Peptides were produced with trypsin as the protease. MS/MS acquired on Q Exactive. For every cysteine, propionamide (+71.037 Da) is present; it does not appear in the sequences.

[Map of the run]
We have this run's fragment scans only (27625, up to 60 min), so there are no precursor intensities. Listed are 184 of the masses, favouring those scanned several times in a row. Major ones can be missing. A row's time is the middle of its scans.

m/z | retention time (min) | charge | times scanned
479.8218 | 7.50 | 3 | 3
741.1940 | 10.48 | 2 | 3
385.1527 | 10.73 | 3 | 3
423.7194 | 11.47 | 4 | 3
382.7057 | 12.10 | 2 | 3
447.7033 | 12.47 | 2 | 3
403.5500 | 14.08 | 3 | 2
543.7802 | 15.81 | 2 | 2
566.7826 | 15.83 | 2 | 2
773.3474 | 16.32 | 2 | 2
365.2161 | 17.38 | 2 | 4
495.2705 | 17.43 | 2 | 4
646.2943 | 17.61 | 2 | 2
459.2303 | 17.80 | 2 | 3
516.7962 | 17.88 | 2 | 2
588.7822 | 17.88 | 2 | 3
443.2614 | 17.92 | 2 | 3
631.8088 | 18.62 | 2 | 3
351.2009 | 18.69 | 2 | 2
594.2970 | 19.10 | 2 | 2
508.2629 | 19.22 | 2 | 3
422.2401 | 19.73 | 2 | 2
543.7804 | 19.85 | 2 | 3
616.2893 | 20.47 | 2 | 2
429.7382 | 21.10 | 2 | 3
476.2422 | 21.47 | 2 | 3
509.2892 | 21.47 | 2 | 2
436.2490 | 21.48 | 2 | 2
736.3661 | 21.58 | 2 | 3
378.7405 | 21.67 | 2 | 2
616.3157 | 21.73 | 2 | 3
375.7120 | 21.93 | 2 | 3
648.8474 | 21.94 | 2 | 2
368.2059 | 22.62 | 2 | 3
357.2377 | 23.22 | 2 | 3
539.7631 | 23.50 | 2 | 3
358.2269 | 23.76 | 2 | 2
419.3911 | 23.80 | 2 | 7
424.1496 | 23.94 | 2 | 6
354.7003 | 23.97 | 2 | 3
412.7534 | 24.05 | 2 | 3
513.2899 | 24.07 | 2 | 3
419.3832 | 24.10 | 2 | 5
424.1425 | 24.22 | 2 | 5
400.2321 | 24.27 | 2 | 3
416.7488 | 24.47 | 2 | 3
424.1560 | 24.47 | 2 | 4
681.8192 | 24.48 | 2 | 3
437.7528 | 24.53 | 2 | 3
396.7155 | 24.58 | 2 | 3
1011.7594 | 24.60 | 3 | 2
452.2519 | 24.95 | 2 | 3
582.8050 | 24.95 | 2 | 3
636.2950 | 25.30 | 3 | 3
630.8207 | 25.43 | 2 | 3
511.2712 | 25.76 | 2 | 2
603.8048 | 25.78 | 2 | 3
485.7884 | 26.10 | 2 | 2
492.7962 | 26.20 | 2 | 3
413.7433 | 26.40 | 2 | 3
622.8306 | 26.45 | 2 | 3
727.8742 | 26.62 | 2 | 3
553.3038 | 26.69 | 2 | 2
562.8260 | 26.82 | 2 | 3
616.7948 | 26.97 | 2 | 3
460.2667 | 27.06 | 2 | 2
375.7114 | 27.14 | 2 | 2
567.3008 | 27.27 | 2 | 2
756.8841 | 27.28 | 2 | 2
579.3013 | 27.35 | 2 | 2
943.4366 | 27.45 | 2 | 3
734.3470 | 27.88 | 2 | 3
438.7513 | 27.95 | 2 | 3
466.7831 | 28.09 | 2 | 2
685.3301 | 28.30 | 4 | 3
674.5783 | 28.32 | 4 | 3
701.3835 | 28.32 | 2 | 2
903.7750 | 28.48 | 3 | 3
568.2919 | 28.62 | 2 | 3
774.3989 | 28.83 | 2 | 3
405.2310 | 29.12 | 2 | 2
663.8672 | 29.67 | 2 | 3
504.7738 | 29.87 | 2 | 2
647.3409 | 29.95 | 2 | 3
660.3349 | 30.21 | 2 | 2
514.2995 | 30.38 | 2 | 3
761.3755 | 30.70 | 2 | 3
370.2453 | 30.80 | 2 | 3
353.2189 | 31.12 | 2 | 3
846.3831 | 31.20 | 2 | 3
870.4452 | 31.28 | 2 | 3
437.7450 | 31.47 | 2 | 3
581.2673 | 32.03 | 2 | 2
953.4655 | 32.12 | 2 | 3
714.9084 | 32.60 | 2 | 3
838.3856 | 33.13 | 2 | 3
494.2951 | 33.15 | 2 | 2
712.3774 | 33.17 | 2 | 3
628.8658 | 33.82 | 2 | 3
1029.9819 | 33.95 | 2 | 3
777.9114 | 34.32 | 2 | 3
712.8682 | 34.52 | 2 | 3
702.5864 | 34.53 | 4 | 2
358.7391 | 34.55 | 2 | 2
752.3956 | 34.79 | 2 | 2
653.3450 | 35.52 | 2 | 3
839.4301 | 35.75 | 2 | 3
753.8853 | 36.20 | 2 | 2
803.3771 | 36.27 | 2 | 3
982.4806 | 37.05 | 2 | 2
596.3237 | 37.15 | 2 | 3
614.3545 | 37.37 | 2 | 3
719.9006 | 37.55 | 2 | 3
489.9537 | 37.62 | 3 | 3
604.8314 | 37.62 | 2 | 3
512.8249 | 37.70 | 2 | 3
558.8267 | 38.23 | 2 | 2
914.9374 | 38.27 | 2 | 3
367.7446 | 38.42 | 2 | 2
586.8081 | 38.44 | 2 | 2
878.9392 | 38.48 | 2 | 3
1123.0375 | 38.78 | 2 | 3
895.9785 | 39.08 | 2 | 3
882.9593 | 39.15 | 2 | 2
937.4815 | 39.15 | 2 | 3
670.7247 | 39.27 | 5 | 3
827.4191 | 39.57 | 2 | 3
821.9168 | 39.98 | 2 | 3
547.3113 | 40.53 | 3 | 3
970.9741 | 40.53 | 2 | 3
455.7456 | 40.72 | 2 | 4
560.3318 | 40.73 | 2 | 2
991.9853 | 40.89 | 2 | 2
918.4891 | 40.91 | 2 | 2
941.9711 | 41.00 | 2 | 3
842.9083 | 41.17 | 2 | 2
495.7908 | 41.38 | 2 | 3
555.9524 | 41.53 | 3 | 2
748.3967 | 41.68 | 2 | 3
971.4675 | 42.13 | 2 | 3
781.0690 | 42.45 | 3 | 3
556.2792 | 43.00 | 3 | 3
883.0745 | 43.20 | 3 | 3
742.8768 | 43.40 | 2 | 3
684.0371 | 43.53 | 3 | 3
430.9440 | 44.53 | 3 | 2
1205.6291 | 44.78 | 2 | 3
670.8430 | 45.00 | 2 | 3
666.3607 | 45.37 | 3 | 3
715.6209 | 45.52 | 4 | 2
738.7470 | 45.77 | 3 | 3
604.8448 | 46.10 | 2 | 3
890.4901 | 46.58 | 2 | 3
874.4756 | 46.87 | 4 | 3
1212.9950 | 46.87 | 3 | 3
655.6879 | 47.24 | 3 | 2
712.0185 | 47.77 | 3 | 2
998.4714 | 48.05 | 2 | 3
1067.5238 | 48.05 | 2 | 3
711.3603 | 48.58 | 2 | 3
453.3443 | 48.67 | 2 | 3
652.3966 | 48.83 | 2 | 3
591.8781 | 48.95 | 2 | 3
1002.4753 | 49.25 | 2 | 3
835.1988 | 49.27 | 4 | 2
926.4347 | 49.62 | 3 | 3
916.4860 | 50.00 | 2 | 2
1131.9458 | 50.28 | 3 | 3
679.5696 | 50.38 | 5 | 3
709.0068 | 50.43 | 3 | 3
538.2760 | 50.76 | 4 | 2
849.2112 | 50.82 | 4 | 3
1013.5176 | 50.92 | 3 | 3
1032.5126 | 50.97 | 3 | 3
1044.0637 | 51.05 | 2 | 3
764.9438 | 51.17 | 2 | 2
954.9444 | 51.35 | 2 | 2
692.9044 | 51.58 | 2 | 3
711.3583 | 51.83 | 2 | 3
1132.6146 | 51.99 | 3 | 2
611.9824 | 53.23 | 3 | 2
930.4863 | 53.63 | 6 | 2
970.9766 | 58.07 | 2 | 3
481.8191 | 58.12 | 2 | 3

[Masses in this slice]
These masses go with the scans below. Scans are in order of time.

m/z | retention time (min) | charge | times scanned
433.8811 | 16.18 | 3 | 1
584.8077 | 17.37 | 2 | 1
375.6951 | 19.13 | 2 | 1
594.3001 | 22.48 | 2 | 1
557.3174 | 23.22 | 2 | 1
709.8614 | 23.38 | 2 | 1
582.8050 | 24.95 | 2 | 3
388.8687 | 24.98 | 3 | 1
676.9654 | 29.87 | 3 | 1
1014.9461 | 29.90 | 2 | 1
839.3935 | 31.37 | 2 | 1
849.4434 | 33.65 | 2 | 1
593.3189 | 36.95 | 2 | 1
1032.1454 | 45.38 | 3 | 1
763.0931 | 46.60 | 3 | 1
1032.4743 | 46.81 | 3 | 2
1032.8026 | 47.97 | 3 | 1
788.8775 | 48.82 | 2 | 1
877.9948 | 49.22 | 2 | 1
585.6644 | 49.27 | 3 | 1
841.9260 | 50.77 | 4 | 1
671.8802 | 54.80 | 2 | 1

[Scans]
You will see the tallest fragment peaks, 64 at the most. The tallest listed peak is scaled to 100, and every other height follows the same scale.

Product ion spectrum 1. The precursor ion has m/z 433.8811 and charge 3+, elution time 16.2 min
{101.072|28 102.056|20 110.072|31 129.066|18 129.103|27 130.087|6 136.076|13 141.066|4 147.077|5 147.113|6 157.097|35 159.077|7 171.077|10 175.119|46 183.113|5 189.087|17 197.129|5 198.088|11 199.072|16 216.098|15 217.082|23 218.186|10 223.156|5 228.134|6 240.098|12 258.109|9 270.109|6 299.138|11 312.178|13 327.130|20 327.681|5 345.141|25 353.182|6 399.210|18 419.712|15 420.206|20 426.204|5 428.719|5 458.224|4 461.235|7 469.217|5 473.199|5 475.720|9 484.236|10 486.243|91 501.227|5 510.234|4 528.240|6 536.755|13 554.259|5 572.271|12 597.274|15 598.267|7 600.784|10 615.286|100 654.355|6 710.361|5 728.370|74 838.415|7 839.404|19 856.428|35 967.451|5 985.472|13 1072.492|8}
First choice: VGASEQLESSHR (0.99)
Ions assigned: 175.119 is y(1), 312.178 is y(2), 399.210 is y(3), 486.243 is y(4), 615.286 is y(5), 728.370 is y(6), 856.428 is y(7), 428.719 is y(7) 2+, 985.472 is y(8), 536.755 is y(9) 2+, 600.784 is y(11) 2+, 157.097 is b(2), 228.134 is b(3), 572.271 is b(6), 469.217 is y(4)-NH3, 597.274 is y(5)-H2O, 299.138 is y(5)-H2O 2+, 710.361 is y(6)-H2O, 838.415 is y(7)-H2O, 839.404 is y(7)-NH3, 419.712 is y(7)-H2O 2+, 420.206 is y(7)-NH3 2+, 484.236 is y(8)-H2O 2+, 528.240 is y(9)-NH3 2+, 554.259 is b(6)-H2O, 129.103 is a(2), 129.066 is internal GA, 141.066 is internal AS-H2O, 159.077 is internal AS, 189.087 is internal SE-CO, 198.088 is internal GAS-H2O, 199.072 is internal SE-H2O, 216.098 is internal GAS, 217.082 is internal SE, 240.098 is internal EQ-H2O, 258.109 is internal EQ, 327.130 is internal SEQ-H2O, 345.141 is internal SEQ, 458.224 is internal SEQL, 101.072 is immonium Q, 102.056 is immonium E, 110.072 is immonium H

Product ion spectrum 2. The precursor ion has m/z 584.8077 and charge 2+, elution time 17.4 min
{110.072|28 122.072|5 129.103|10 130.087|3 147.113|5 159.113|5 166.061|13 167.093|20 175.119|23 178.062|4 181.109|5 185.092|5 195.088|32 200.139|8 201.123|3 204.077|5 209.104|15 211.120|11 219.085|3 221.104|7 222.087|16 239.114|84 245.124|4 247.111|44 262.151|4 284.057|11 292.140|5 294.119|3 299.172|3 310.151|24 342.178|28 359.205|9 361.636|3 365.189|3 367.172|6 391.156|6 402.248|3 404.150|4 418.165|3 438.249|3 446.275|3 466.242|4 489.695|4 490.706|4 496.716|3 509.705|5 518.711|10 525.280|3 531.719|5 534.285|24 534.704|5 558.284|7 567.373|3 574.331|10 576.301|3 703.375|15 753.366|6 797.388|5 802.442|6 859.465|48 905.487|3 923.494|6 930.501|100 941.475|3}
First choice: THAGVEQAISR (0.99)
Ions assigned: 175.119 is y(1), 262.151 is y(2), 446.275 is y(4), 574.331 is y(5), 703.375 is y(6), 802.442 is y(7), 859.465 is y(8), 930.501 is y(9), 534.285 is y(10) 2+, 239.114 is b(2), 310.151 is b(3), 367.172 is b(4), 466.242 is b(5), 245.124 is y(2)-NH3, 525.280 is y(10)-H2O 2+, 221.104 is b(2)-H2O, 292.140 is b(3)-H2O, 211.120 is a(2), 438.249 is a(5), 181.109 is internal HA-CO, 201.123 is internal IS, 209.104 is internal HA, 110.072 is immonium H

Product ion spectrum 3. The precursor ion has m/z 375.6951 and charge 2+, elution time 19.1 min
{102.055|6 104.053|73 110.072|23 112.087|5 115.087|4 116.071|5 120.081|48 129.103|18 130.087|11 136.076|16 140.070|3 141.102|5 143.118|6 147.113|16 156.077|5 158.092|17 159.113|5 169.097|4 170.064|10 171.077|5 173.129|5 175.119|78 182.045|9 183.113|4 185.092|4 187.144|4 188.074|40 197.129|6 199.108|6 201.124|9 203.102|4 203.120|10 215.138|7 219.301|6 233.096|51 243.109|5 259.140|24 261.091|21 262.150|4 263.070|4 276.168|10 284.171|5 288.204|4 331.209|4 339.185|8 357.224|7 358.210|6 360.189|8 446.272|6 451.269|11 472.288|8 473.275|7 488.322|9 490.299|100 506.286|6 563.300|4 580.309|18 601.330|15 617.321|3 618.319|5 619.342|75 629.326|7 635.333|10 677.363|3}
First choice: not identified

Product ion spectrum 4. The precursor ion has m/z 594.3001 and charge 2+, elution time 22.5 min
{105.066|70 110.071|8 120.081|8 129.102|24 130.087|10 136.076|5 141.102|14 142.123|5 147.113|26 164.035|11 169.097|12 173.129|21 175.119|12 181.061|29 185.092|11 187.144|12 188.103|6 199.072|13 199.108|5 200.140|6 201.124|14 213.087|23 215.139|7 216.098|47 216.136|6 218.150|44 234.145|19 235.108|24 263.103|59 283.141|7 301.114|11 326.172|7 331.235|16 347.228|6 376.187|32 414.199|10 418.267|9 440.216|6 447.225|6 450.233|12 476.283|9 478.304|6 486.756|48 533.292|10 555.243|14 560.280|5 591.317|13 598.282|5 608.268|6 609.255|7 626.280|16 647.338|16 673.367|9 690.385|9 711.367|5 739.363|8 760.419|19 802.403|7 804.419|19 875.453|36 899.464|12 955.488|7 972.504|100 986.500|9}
First choice: SQPDINDAISK (0.99)
Ions assigned: 147.113 is y(1), 234.145 is y(2), 347.228 is y(3), 418.267 is y(4), 533.292 is y(5), 647.338 is y(6), 760.419 is y(7), 875.453 is y(8), 972.504 is y(9), 486.756 is y(9) 2+, 216.098 is b(2), 129.102 is y(1)-H2O, 130.087 is y(1)-NH3, 216.136 is y(2)-H2O, 955.488 is y(9)-NH3, 199.072 is b(2)-NH3, 188.103 is a(2), 301.114 is internal NDA, 326.172 is internal PDI, 414.199 is internal INDA, 440.216 is internal PDIN, 555.243 is internal PDIND, 626.280 is internal PDINDA

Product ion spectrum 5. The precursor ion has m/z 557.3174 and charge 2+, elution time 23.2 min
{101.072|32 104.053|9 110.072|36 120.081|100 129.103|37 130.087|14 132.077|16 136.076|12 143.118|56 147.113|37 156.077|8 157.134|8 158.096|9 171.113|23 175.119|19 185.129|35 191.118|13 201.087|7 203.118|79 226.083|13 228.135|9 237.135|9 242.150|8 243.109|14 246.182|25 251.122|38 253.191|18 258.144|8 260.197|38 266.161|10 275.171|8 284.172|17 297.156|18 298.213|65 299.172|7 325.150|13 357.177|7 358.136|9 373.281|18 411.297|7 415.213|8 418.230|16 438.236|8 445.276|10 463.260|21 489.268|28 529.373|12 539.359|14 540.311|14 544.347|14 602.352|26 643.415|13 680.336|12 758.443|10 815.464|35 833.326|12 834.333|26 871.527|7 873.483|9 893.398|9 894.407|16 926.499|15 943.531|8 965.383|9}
First choice: AVQGGVLAGDVK (0.99)
Ions assigned: 147.113 is y(1), 246.182 is y(2), 418.230 is y(4), 489.268 is y(5), 602.352 is y(6), 758.443 is y(8), 815.464 is y(9), 943.531 is y(10), 171.113 is b(2), 299.172 is b(3), 129.103 is y(1)-H2O, 130.087 is y(1)-NH3, 926.499 is y(10)-NH3, 463.260 is y(10)-H2O 2+, 143.118 is a(2), 242.150 is internal LAG, 243.109 is internal QGG, 357.177 is internal LAGD, 101.072 is immonium Q

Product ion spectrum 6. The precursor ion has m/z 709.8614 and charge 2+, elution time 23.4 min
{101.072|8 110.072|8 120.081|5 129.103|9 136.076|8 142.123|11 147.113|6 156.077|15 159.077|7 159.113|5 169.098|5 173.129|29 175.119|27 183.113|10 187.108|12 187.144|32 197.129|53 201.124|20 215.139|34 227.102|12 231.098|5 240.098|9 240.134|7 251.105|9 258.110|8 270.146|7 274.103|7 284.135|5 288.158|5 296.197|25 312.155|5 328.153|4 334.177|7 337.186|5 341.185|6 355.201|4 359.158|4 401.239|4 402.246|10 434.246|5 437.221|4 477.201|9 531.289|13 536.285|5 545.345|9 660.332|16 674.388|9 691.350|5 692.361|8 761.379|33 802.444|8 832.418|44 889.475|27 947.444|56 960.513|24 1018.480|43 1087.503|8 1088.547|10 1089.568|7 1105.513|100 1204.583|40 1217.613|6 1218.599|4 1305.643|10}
First choice: ITVSADATEEQVR (0.99)
Ions assigned: 175.119 is y(1), 402.246 is y(3), 531.289 is y(4), 660.332 is y(5), 761.379 is y(6), 832.418 is y(7), 947.444 is y(8), 1018.480 is y(9), 1105.513 is y(10), 1204.583 is y(11), 215.139 is b(2), 401.239 is b(4), 1087.503 is y(10)-H2O, 197.129 is b(2)-H2O, 296.197 is b(3)-H2O, 187.144 is a(2), 159.077 is internal SA, 159.113 is internal VS-CO, 169.098 is internal VS-H2O, 173.129 is internal TV-CO, 183.113 is internal TV-H2O, 187.108 is internal VS, 201.124 is internal TV, 231.098 is internal TE, 240.098 is internal EQ-H2O, 258.110 is internal EQ, 270.146 is internal TVS-H2O, 274.103 is internal SAD, 288.158 is internal TVS, 359.158 is internal ADAT, 101.072 is immonium Q

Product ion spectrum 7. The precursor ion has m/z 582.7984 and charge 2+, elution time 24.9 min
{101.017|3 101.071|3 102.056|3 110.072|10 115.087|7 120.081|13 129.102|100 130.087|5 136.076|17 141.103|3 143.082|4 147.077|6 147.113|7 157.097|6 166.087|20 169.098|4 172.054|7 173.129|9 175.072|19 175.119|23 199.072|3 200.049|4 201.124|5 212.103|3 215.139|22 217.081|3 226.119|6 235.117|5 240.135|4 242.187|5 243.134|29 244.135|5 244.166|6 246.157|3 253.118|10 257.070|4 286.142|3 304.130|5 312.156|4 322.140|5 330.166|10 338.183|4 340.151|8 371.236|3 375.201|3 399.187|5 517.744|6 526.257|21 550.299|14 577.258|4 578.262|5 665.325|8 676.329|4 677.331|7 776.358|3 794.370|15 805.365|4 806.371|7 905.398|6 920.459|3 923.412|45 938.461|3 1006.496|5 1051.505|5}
First choice: IKEEDFIDR (0.99)
Ions assigned: 175.119 is y(1), 550.299 is y(4), 665.325 is y(5), 794.370 is y(6), 923.412 is y(7), 1051.505 is y(8), 526.257 is y(8) 2+, 242.187 is b(2), 776.358 is y(6)-H2O, 905.398 is y(7)-H2O, 517.744 is y(8)-NH3 2+, 102.056 is immonium E, 120.081 is immonium F

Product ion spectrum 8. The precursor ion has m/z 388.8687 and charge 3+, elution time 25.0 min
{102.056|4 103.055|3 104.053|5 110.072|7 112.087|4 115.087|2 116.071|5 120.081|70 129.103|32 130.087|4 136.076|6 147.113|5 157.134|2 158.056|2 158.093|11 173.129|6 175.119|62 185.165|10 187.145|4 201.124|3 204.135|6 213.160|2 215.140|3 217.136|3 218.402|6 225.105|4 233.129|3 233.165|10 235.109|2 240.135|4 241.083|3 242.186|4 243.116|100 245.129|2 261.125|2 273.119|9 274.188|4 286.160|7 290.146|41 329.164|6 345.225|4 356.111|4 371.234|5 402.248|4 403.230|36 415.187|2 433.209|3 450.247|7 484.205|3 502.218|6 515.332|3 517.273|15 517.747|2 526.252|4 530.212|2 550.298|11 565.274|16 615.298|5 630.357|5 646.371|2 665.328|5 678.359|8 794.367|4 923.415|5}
The same neutral mass as scan 7, in a different charge state and at about the same time. Shared peaks include scan 7's b(2), y(1), y(4), y(5), y(6), y(7) and y(8) 2+.
First choice: IKEEDFIDR (0.99)
Ions assigned: 175.119 is y(1), 290.146 is y(2), 403.230 is y(3), 550.298 is y(4), 665.328 is y(5), 794.367 is y(6), 923.415 is y(7), 526.252 is y(8) 2+, 242.186 is b(2), 371.234 is b(3), 615.298 is b(5), 158.093 is y(1)-NH3, 273.119 is y(2)-NH3, 517.747 is y(8)-NH3 2+, 502.218 is internal KEED, 102.056 is immonium E, 112.087 is immonium R-NH3, 120.081 is immonium F

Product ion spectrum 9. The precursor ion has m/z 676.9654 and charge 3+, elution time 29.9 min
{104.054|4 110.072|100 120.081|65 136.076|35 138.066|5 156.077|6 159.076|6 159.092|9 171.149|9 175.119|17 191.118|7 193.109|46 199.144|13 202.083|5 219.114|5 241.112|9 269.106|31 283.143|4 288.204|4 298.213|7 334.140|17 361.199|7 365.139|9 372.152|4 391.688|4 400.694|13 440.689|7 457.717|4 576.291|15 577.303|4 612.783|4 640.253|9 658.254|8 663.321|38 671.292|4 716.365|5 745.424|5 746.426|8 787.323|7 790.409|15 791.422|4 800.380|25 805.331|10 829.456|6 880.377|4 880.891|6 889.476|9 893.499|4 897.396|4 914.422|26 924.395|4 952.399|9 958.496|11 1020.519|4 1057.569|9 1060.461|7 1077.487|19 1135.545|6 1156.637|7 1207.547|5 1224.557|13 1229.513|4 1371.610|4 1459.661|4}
First choice: HMNSTSFFYNHSSQWR (0.99)
Ions assigned: 175.119 is y(1), 361.199 is y(2), 576.291 is y(4), 663.321 is y(5), 800.380 is y(6), 400.694 is y(6) 2+, 914.422 is y(7), 457.717 is y(7) 2+, 1077.487 is y(8), 1224.557 is y(9), 612.783 is y(9) 2+, 880.891 is y(14) 2+, 269.106 is b(2), 805.331 is b(7), 952.399 is b(8), 1229.513 is b(10), 391.688 is y(6)-H2O 2+, 897.396 is y(7)-NH3, 1060.461 is y(8)-NH3, 365.139 is b(3)-H2O, 640.253 is b(6)-H2O, 787.323 is b(7)-H2O, 241.112 is a(2), 671.292 is prec-NH3 3+, 202.083 is internal NS, 104.054 is immonium M, 110.072 is immonium H, 120.081 is immonium F, 136.076 is immonium Y, 159.092 is immonium W

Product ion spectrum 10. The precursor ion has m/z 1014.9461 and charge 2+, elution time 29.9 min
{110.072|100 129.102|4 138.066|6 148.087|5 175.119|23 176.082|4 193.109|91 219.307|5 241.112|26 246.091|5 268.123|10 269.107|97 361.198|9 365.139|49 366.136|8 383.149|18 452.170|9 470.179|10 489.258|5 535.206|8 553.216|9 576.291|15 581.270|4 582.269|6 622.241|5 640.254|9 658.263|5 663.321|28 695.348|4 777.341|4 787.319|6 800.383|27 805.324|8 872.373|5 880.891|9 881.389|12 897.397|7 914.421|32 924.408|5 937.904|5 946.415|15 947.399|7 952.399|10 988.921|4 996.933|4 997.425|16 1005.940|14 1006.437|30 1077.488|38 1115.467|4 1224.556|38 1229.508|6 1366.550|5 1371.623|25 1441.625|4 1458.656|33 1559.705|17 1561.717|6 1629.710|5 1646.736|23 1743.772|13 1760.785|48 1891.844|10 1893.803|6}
The same neutral mass as scan 9, at another charge and at about the same time. The peaks in common include scan 9's y(2), y(4), y(5), y(6), y(7), y(8), y(9) and y(14) 2+.
First choice: HMNSTSFFYNHSSQWR (0.99)
Ions assigned: 175.119 is y(1), 361.198 is y(2), 489.258 is y(3), 576.291 is y(4), 663.321 is y(5), 800.383 is y(6), 914.421 is y(7), 1077.488 is y(8), 1224.556 is y(9), 1371.623 is y(10), 1458.656 is y(11), 1559.705 is y(12), 1646.736 is y(13), 1760.785 is y(14), 880.891 is y(14) 2+, 946.415 is y(15) 2+, 269.107 is b(2), 383.149 is b(3), 470.179 is b(4), 658.263 is b(6), 805.324 is b(7), 952.399 is b(8), 1115.467 is b(9), 1229.508 is b(10), 1366.550 is b(11), 897.397 is y(7)-NH3, 1441.625 is y(11)-NH3, 1629.710 is y(13)-NH3, 1743.772 is y(14)-NH3, 872.373 is y(14)-NH3 2+, 937.904 is y(15)-NH3 2+, 365.139 is b(3)-H2O, 452.170 is b(4)-H2O, 553.216 is b(5)-H2O, 640.254 is b(6)-H2O, 787.319 is b(7)-H2O, 241.112 is a(2), 777.341 is a(7), 924.408 is a(8), 1005.940 is prec-H2O 2+, 1006.437 is prec-NH3 2+, 246.091 is internal MN, 110.072 is immonium H, 881.389 is y(14) 2+ iso1

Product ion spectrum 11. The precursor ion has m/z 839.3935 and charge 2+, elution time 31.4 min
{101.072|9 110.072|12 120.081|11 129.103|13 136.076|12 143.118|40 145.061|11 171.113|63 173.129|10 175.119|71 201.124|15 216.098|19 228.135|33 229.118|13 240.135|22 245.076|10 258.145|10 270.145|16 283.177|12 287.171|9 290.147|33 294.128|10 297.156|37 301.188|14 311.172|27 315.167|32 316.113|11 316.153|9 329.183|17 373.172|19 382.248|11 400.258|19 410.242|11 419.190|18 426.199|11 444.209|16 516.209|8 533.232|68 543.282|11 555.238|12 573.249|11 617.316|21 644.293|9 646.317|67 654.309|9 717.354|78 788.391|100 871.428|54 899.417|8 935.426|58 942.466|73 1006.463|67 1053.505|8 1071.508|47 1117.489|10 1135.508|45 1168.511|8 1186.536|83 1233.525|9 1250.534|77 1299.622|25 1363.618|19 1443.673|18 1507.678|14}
First choice: VAGSLDEAM(+15.99)AALNEDR (0.99)
Ions assigned: 175.119 is y(1), 290.147 is y(2), 419.190 is y(3), 533.232 is y(4), 646.317 is y(5), 717.354 is y(6), 788.391 is y(7), 935.426 is y(8), 1006.463 is y(9), 1135.508 is y(10), 1250.534 is y(11), 1363.618 is y(12), 1507.678 is y(14), 171.113 is b(2), 228.135 is b(3), 315.167 is b(4), 543.282 is b(6), 516.209 is y(4)-NH3, 871.428 is y(8)-CH4SO, 942.466 is y(9)-CH4SO, 1071.508 is y(10)-CH4SO, 1117.489 is y(10)-H2O, 1186.536 is y(11)-CH4SO, 1299.622 is y(12)-CH4SO, 1443.673 is y(14)-CH4SO, 297.156 is b(4)-H2O, 410.242 is b(5)-H2O, 654.309 is b(7)-H2O, 143.118 is a(2), 287.171 is a(4), 145.061 is internal GS, 173.129 is internal SL-CO, 201.124 is internal SL, 216.098 is internal AGS, 229.118 is internal LD, 240.135 is internal GSL-H2O, 245.076 is internal DE, 258.145 is internal GSL, 316.113 is internal DEA, 316.153 is internal SLD, 329.183 is internal AGSL, 373.172 is internal GSLD

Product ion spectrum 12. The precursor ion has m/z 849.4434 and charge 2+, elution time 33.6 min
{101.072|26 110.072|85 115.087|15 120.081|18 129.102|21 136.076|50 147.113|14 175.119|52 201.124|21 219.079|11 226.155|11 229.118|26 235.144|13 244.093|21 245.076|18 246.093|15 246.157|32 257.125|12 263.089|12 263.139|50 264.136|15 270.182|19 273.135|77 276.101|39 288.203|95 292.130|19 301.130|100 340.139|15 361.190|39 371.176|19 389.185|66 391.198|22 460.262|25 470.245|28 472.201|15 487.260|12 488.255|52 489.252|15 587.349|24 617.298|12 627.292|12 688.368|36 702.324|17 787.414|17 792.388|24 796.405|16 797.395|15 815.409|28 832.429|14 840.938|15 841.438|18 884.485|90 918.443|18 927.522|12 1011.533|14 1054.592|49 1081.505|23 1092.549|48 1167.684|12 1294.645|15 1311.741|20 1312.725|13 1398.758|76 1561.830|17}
First choice: QYVLIYAGGHGSFGTK (0.90)
Ions assigned: 147.113 is y(1), 918.443 is y(10), 1081.505 is y(11), 292.130 is b(2), 391.198 is b(3), 129.102 is y(1)-H2O, 487.260 is b(4)-NH3, 101.072 is a(1), 264.136 is a(2), 110.072 is immonium H, 120.081 is immonium F, 136.076 is immonium Y

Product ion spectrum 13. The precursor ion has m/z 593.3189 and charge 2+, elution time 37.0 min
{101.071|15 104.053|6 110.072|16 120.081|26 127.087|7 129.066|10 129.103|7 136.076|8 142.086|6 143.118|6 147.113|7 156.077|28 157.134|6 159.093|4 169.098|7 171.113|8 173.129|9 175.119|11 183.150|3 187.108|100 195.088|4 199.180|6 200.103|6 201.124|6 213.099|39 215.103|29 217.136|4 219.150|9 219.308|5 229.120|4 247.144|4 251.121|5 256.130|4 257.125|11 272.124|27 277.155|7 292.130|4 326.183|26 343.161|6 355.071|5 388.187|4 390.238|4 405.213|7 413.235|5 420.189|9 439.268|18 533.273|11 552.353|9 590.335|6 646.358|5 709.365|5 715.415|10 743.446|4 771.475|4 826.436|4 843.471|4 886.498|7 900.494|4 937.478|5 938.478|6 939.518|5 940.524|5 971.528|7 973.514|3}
First choice: DVGAQYIIIGH (0.99)
Ions assigned: 156.077 is y(1), 213.099 is y(2), 326.183 is y(3), 439.268 is y(4), 552.353 is y(5), 715.415 is y(6), 843.471 is y(7), 971.528 is y(9), 215.103 is b(2), 272.124 is b(3), 343.161 is b(4), 195.088 is y(2)-H2O, 826.436 is y(7)-NH3, 187.108 is a(2), 129.066 is internal GA, 143.118 is internal IG-CO, 171.113 is internal IG, 200.103 is internal AQ, 257.125 is internal GAQ, 277.155 is internal YI, 292.130 is internal QY, 390.238 is internal YII, 405.213 is internal QYI, 420.189 is internal GAQY, 101.071 is immonium Q, 110.072 is immonium H, 136.076 is immonium Y

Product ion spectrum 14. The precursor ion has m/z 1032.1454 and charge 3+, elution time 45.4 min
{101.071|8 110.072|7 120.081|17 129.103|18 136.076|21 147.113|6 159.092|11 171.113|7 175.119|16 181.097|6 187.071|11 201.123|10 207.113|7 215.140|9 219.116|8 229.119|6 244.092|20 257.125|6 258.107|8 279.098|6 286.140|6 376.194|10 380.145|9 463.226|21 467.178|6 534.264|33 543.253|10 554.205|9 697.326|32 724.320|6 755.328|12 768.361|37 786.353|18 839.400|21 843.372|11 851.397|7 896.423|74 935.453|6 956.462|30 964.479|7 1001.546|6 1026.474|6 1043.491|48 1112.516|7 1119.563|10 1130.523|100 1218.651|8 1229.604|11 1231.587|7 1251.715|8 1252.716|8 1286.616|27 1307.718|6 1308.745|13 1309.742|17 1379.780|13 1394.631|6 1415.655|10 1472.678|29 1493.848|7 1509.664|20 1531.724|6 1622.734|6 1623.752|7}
First choice: KQNGDGWGISSTYDIGEGVSFGAAYASSNR (0.50); KQNGDGWGLSSTYDIGEGVSFGAAYASSNR (0.50)
Mass alone cannot separate the I and L versions.
Ions assigned under the best match: 175.119 is y(1), 376.194 is y(3), 463.226 is y(4), 534.264 is y(5), 697.326 is y(6), 768.361 is y(7), 839.400 is y(8), 896.423 is y(9), 1286.616 is y(13), 1415.655 is y(14), 1472.678 is y(15), 543.253 is b(5), 786.353 is b(7), 843.372 is b(8), 956.462 is b(9), 1043.491 is b(10), 1130.523 is b(11), 1394.631 is b(13), 1509.664 is b(14), 755.328 is b(14) 2+, 1622.734 is b(15), 1026.474 is b(20) 2+, 1112.516 is b(11)-H2O, 171.113 is internal GI, 187.071 is internal GE, 201.123 is internal IS, 229.119 is internal DI, 244.092 is internal GEG, 279.098 is internal YD, 286.140 is internal DIG, 380.145 is internal TYD, 467.178 is internal STYD, 101.071 is immonium Q, 120.081 is immonium F, 136.076 is immonium Y, 159.092 is immonium W

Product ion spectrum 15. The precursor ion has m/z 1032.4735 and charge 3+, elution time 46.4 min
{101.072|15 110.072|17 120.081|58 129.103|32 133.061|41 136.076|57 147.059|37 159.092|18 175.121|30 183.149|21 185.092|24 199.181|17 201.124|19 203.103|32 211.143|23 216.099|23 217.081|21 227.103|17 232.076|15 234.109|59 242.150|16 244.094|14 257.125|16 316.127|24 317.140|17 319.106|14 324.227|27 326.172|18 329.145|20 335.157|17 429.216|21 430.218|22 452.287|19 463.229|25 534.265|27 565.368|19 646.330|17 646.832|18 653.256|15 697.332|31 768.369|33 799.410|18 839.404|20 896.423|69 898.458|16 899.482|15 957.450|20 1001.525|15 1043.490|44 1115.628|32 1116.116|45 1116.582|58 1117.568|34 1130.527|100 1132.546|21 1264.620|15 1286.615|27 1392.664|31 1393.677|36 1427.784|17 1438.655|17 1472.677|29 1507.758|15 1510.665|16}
First choice: KQN(+0.98)GDGWGISSTYDIGEGVSFGAAYASSNR (0.85)
Ions assigned: 175.121 is y(1), 463.229 is y(4), 534.265 is y(5), 697.332 is y(6), 768.369 is y(7), 839.404 is y(8), 896.423 is y(9), 1043.490 is y(10), 1130.527 is y(11), 1286.615 is y(13), 1472.677 is y(15), 429.216 is b(4), 957.450 is b(9), 1510.665 is b(14), 120.081 is b(2)-H2O 2+, 244.094 is internal GEG, 101.072 is immonium Q, 136.076 is immonium Y, 159.092 is immonium W

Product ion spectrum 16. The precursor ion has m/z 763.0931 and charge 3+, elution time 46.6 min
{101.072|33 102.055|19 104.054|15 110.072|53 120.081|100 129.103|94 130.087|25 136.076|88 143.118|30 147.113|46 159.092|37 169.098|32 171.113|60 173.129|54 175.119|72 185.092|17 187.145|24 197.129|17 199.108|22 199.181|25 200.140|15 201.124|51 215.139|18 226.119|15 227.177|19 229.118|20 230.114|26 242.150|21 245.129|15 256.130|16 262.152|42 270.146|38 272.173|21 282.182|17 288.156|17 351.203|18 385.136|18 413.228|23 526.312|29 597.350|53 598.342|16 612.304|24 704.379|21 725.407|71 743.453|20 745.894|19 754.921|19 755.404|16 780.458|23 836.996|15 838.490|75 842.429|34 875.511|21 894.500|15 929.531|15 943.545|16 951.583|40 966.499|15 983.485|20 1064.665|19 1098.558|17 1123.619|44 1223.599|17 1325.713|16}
First choice: KLGYTFQQQELLLQALTHR (0.99)
Ions assigned: 175.119 is y(1), 413.228 is y(3), 526.312 is y(4), 597.350 is y(5), 725.407 is y(6), 838.490 is y(7), 951.583 is y(8), 1064.665 is y(9), 966.499 is b(8), 1223.599 is b(10), 612.304 is b(10) 2+, 282.182 is b(3)-NH3, 101.072 is immonium Q, 102.055 is immonium E, 110.072 is immonium H, 120.081 is immonium F, 136.076 is immonium Y

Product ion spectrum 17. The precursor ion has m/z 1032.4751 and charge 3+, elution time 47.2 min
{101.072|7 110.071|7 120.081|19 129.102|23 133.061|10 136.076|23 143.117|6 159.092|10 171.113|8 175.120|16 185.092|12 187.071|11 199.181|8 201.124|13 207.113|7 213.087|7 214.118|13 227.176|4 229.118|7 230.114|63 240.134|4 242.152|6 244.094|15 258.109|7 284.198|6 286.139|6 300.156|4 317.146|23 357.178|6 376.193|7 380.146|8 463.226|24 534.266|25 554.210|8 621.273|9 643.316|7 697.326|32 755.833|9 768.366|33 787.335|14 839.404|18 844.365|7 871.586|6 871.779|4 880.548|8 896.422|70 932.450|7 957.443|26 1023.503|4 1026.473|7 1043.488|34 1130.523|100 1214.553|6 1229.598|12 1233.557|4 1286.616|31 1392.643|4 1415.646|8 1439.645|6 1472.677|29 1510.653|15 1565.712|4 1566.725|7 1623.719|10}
First choice: KQN(+0.98)GDGWGISSTYDIGEGVSFGAAYASSNR (0.45); KQN(+0.98)GDGWGLSSTYDIGEGVSFGAAYASSNR (0.45)
Mass alone cannot separate the I and L versions.
Ions assigned under the best match: 175.120 is y(1), 376.193 is y(3), 463.226 is y(4), 534.266 is y(5), 697.326 is y(6), 768.366 is y(7), 839.404 is y(8), 896.422 is y(9), 1043.488 is y(10), 1130.523 is y(11), 1229.598 is y(12), 1286.616 is y(13), 1415.646 is y(14), 1472.677 is y(15), 1026.473 is y(20) 2+, 787.335 is b(7), 844.365 is b(8), 957.443 is b(9), 1510.653 is b(14), 755.833 is b(14) 2+, 1623.719 is b(15), 240.134 is b(2)-NH3, 1214.553 is b(12)-H2O, 143.117 is internal GI-CO, 171.113 is internal GI, 187.071 is internal GE, 201.124 is internal IS, 229.118 is internal DI, 244.094 is internal QN(+0.98), 286.139 is internal DIG, 300.156 is internal IGE, 357.178 is internal IGEG, 380.146 is internal TYD, 101.072 is immonium Q, 120.081 is immonium F, 136.076 is immonium Y, 159.092 is immonium W

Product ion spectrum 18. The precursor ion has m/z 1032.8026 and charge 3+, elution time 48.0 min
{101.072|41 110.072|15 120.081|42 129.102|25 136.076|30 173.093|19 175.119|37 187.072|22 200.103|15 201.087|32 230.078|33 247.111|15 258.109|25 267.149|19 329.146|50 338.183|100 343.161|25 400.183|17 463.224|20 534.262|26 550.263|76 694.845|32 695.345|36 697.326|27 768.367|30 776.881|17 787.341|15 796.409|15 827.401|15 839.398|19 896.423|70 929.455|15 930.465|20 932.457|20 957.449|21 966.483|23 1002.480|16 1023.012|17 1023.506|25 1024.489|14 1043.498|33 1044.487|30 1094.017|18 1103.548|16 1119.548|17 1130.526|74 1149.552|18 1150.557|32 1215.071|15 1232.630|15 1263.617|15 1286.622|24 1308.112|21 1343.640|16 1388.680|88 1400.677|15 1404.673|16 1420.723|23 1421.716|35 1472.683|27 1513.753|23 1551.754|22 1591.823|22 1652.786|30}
First choice: KQN(+0.98)GDGWGISSTYDIGEGVSFGAAYASSNR isolated at M+1 (0.85)
Ions assigned: 175.119 is y(1), 463.224 is y(4), 534.262 is y(5), 697.326 is y(6), 768.367 is y(7), 839.398 is y(8), 896.423 is y(9), 1043.498 is y(10), 1130.526 is y(11), 1286.622 is y(13), 1472.683 is y(15), 787.341 is b(7), 957.449 is b(9), 1044.487 is b(10), 120.081 is b(2)-H2O 2+, 1308.112 is b(26)-H2O 2+, 929.455 is a(9), 200.103 is internal GAA, 230.078 is internal GDG, 343.161 is internal GEGV, 101.072 is immonium Q, 136.076 is immonium Y, 930.465 is a(9) iso1

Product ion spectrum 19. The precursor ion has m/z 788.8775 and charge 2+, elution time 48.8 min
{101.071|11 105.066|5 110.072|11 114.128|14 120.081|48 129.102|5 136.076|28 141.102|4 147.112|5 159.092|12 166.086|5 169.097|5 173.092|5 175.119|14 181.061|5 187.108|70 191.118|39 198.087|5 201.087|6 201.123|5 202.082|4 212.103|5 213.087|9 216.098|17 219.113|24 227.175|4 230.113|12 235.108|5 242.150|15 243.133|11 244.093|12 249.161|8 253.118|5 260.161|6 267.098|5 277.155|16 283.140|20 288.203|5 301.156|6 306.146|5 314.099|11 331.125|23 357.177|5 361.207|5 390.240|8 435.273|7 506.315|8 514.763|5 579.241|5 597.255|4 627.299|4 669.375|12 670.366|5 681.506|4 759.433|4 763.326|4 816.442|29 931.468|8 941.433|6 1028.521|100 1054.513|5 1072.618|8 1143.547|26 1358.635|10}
First choice: AFSQDPDFYAFIR (0.99)
Ions assigned: 175.119 is y(1), 288.203 is y(2), 435.273 is y(3), 669.375 is y(5), 816.442 is y(6), 931.468 is y(7), 1028.521 is y(8), 514.763 is y(8) 2+, 1143.547 is y(9), 1358.635 is y(11), 219.113 is b(2), 306.146 is b(3), 627.299 is y(10)-H2O 2+, 191.118 is a(2), 198.087 is internal SQ-H2O, 213.087 is internal DP, 216.098 is internal SQ, 235.108 is internal FS, 244.093 is internal QD, 331.125 is internal SQD, 101.071 is immonium Q, 120.081 is immonium F, 136.076 is immonium Y

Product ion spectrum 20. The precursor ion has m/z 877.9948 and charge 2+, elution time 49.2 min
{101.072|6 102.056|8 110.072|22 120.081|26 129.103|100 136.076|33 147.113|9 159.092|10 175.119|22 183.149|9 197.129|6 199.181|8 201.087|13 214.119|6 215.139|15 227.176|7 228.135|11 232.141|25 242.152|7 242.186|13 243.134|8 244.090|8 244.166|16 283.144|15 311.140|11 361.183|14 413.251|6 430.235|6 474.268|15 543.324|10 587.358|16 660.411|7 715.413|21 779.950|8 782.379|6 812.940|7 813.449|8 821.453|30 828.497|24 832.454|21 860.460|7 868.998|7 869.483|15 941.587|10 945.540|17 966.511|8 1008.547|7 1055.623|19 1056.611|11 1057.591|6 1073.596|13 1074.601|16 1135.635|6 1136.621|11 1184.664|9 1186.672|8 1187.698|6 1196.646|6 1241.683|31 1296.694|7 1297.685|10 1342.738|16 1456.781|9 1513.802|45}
First choice: LKGNTGENLLQLLEGR (0.99)
Ions assigned: 175.119 is y(1), 232.141 is y(2), 361.183 is y(3), 474.268 is y(4), 587.358 is y(5), 715.413 is y(6), 828.497 is y(7), 941.587 is y(8), 1055.623 is y(9), 1184.664 is y(10), 1241.683 is y(11), 1342.738 is y(12), 1456.781 is y(13), 1513.802 is y(14), 821.453 is y(15) 2+, 242.186 is b(2), 413.251 is b(4), 812.940 is y(15)-NH3 2+, 869.483 is prec-NH3 2+, 101.072 is immonium Q, 102.056 is immonium E, 813.449 is y(15)-NH3 2+ iso1

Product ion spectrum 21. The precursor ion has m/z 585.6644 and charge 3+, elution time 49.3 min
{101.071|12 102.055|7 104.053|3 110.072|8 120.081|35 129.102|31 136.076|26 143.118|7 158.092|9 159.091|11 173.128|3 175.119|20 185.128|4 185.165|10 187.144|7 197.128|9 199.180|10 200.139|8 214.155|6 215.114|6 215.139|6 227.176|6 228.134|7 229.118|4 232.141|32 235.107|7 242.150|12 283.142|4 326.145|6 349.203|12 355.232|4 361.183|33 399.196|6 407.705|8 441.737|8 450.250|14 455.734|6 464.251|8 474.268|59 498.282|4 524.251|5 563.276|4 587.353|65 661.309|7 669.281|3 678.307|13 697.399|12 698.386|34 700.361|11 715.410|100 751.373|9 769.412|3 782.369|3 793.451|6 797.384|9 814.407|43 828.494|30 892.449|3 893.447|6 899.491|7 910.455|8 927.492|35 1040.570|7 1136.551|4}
Same neutral mass as scan 20, in a different charge state and at about the same time. Shared peaks include scan 20's y(1), y(2), y(3), y(4), y(5), y(6) and y(7).
First choice: LKGNTGENLLQLLEGR (0.98)
Ions assigned: 175.119 is y(1), 232.141 is y(2), 361.183 is y(3), 474.268 is y(4), 587.353 is y(5), 715.410 is y(6), 828.494 is y(7), 700.361 is b(7), 814.407 is b(8), 407.705 is b(8) 2+, 927.492 is b(9), 464.251 is b(9) 2+, 1040.570 is b(10), 158.092 is y(1)-NH3, 215.114 is y(2)-NH3, 697.399 is y(6)-H2O, 698.386 is y(6)-NH3, 349.203 is y(6)-H2O 2+, 797.384 is b(8)-NH3, 399.196 is b(8)-NH3 2+, 910.455 is b(9)-NH3, 455.734 is b(9)-NH3 2+, 899.491 is a(9), 199.180 is internal LL-CO, 200.139 is internal NL-CO, 214.155 is internal LQ-CO, 227.176 is internal LL, 228.134 is internal NL, 242.150 is internal LQ, 355.232 is internal LLQ, 101.071 is immonium Q, 102.055 is immonium E

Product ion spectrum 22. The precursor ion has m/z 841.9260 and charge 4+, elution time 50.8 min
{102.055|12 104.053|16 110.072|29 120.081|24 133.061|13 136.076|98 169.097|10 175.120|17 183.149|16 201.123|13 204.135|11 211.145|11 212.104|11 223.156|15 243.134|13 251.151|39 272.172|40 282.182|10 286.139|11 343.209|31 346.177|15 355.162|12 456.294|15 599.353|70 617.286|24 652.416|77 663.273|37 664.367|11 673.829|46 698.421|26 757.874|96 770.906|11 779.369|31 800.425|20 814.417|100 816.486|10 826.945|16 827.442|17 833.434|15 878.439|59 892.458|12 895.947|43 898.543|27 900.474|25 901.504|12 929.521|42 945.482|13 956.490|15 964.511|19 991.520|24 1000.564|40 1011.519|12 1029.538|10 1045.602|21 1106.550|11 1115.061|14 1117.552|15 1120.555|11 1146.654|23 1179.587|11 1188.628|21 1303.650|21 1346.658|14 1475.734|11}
First choice: HLGPYADGHLGDLPAIYVTADGMANYPVLAPR (0.99)
Ions assigned: 175.120 is y(1), 272.172 is y(2), 343.209 is y(3), 456.294 is y(4), 652.416 is y(6), 929.521 is y(8), 1000.564 is y(9), 1188.628 is y(11), 1303.650 is y(12), 1475.734 is y(14), 251.151 is b(2), 617.286 is b(12) 2+, 1346.658 is b(13), 673.829 is b(13) 2+, 757.874 is b(15) 2+, 814.417 is b(16) 2+, 895.947 is b(17) 2+, 945.482 is b(18) 2+, 1117.552 is b(22) 2+, 223.156 is a(2), 169.097 is internal PA, 183.149 is internal LP-CO, 201.123 is internal VT, 211.145 is internal LP, 282.182 is internal LPA, 286.139 is internal LGD, 104.053 is immonium M, 110.072 is immonium H, 136.076 is immonium Y

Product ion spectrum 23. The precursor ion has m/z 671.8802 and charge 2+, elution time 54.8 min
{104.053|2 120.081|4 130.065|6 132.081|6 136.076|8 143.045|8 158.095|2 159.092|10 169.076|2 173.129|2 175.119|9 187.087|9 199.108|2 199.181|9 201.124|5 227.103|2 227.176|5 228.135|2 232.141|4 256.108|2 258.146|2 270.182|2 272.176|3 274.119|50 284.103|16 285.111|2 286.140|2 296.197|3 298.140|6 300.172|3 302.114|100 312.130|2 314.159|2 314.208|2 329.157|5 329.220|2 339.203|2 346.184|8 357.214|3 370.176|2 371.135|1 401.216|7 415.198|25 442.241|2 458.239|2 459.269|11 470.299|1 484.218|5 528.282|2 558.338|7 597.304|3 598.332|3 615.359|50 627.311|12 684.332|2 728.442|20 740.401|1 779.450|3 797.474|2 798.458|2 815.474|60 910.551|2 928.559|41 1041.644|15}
First choice: DWLLSLGVINGR (0.99)
Ions assigned: 175.119 is y(1), 232.141 is y(2), 346.184 is y(3), 459.269 is y(4), 558.338 is y(5), 615.359 is y(6), 728.442 is y(7), 815.474 is y(8), 928.559 is y(9), 1041.644 is y(10), 302.114 is b(2), 415.198 is b(3), 528.282 is b(4), 158.095 is y(1)-NH3, 329.157 is y(3)-NH3, 442.241 is y(4)-NH3, 598.332 is y(6)-NH3, 910.551 is y(9)-H2O, 284.103 is b(2)-H2O, 597.304 is b(5)-H2O, 274.119 is a(2), 173.129 is internal LS-CO, 199.181 is internal LL-CO, 201.124 is internal LS, 227.176 is internal LL, 228.135 is internal IN, 258.146 is internal SLG, 270.182 is internal LGV, 272.176 is internal WL-CO, 296.197 is internal LLS-H2O, 300.172 is internal WL, 314.208 is internal LLS, 357.214 is internal SLGV, 159.092 is immonium W

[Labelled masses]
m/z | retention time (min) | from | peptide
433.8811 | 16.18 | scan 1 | VGASEQLESSHR
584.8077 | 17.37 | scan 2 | THAGVEQAISR
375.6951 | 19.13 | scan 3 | unlabelled
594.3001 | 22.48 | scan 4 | SQPDINDAISK
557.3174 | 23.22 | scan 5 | AVQGGVLAGDVK
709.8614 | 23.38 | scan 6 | ITVSADATEEQVR
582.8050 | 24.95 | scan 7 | IKEEDFIDR
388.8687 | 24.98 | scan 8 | IKEEDFIDR
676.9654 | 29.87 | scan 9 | HMNSTSFFYNHSSQWR
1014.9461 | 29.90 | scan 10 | HMNSTSFFYNHSSQWR
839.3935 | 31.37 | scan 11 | VAGSLDEAM(+15.99)AALNEDR
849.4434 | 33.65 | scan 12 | QYVLIYAGGHGSFGTK
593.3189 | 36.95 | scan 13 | DVGAQYIIIGH
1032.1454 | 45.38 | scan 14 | KQNGDGWGISSTYDIGEGVSFGAAYASSNR (I or L uncertain)
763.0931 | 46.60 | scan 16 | KLGYTFQQQELLLQALTHR
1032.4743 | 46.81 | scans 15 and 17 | KQN(+0.98)GDGWGISSTYDIGEGVSFGAAYASSNR
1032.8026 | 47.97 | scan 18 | KQN(+0.98)GDGWGISSTYDIGEGVSFGAAYASSNR isolated at M+1
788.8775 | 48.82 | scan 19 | AFSQDPDFYAFIR
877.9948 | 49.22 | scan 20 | LKGNTGENLLQLLEGR
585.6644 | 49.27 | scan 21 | LKGNTGENLLQLLEGR
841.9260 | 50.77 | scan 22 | HLGPYADGHLGDLPAIYVTADGMANYPVLAPR
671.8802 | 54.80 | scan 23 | DWLLSLGVINGR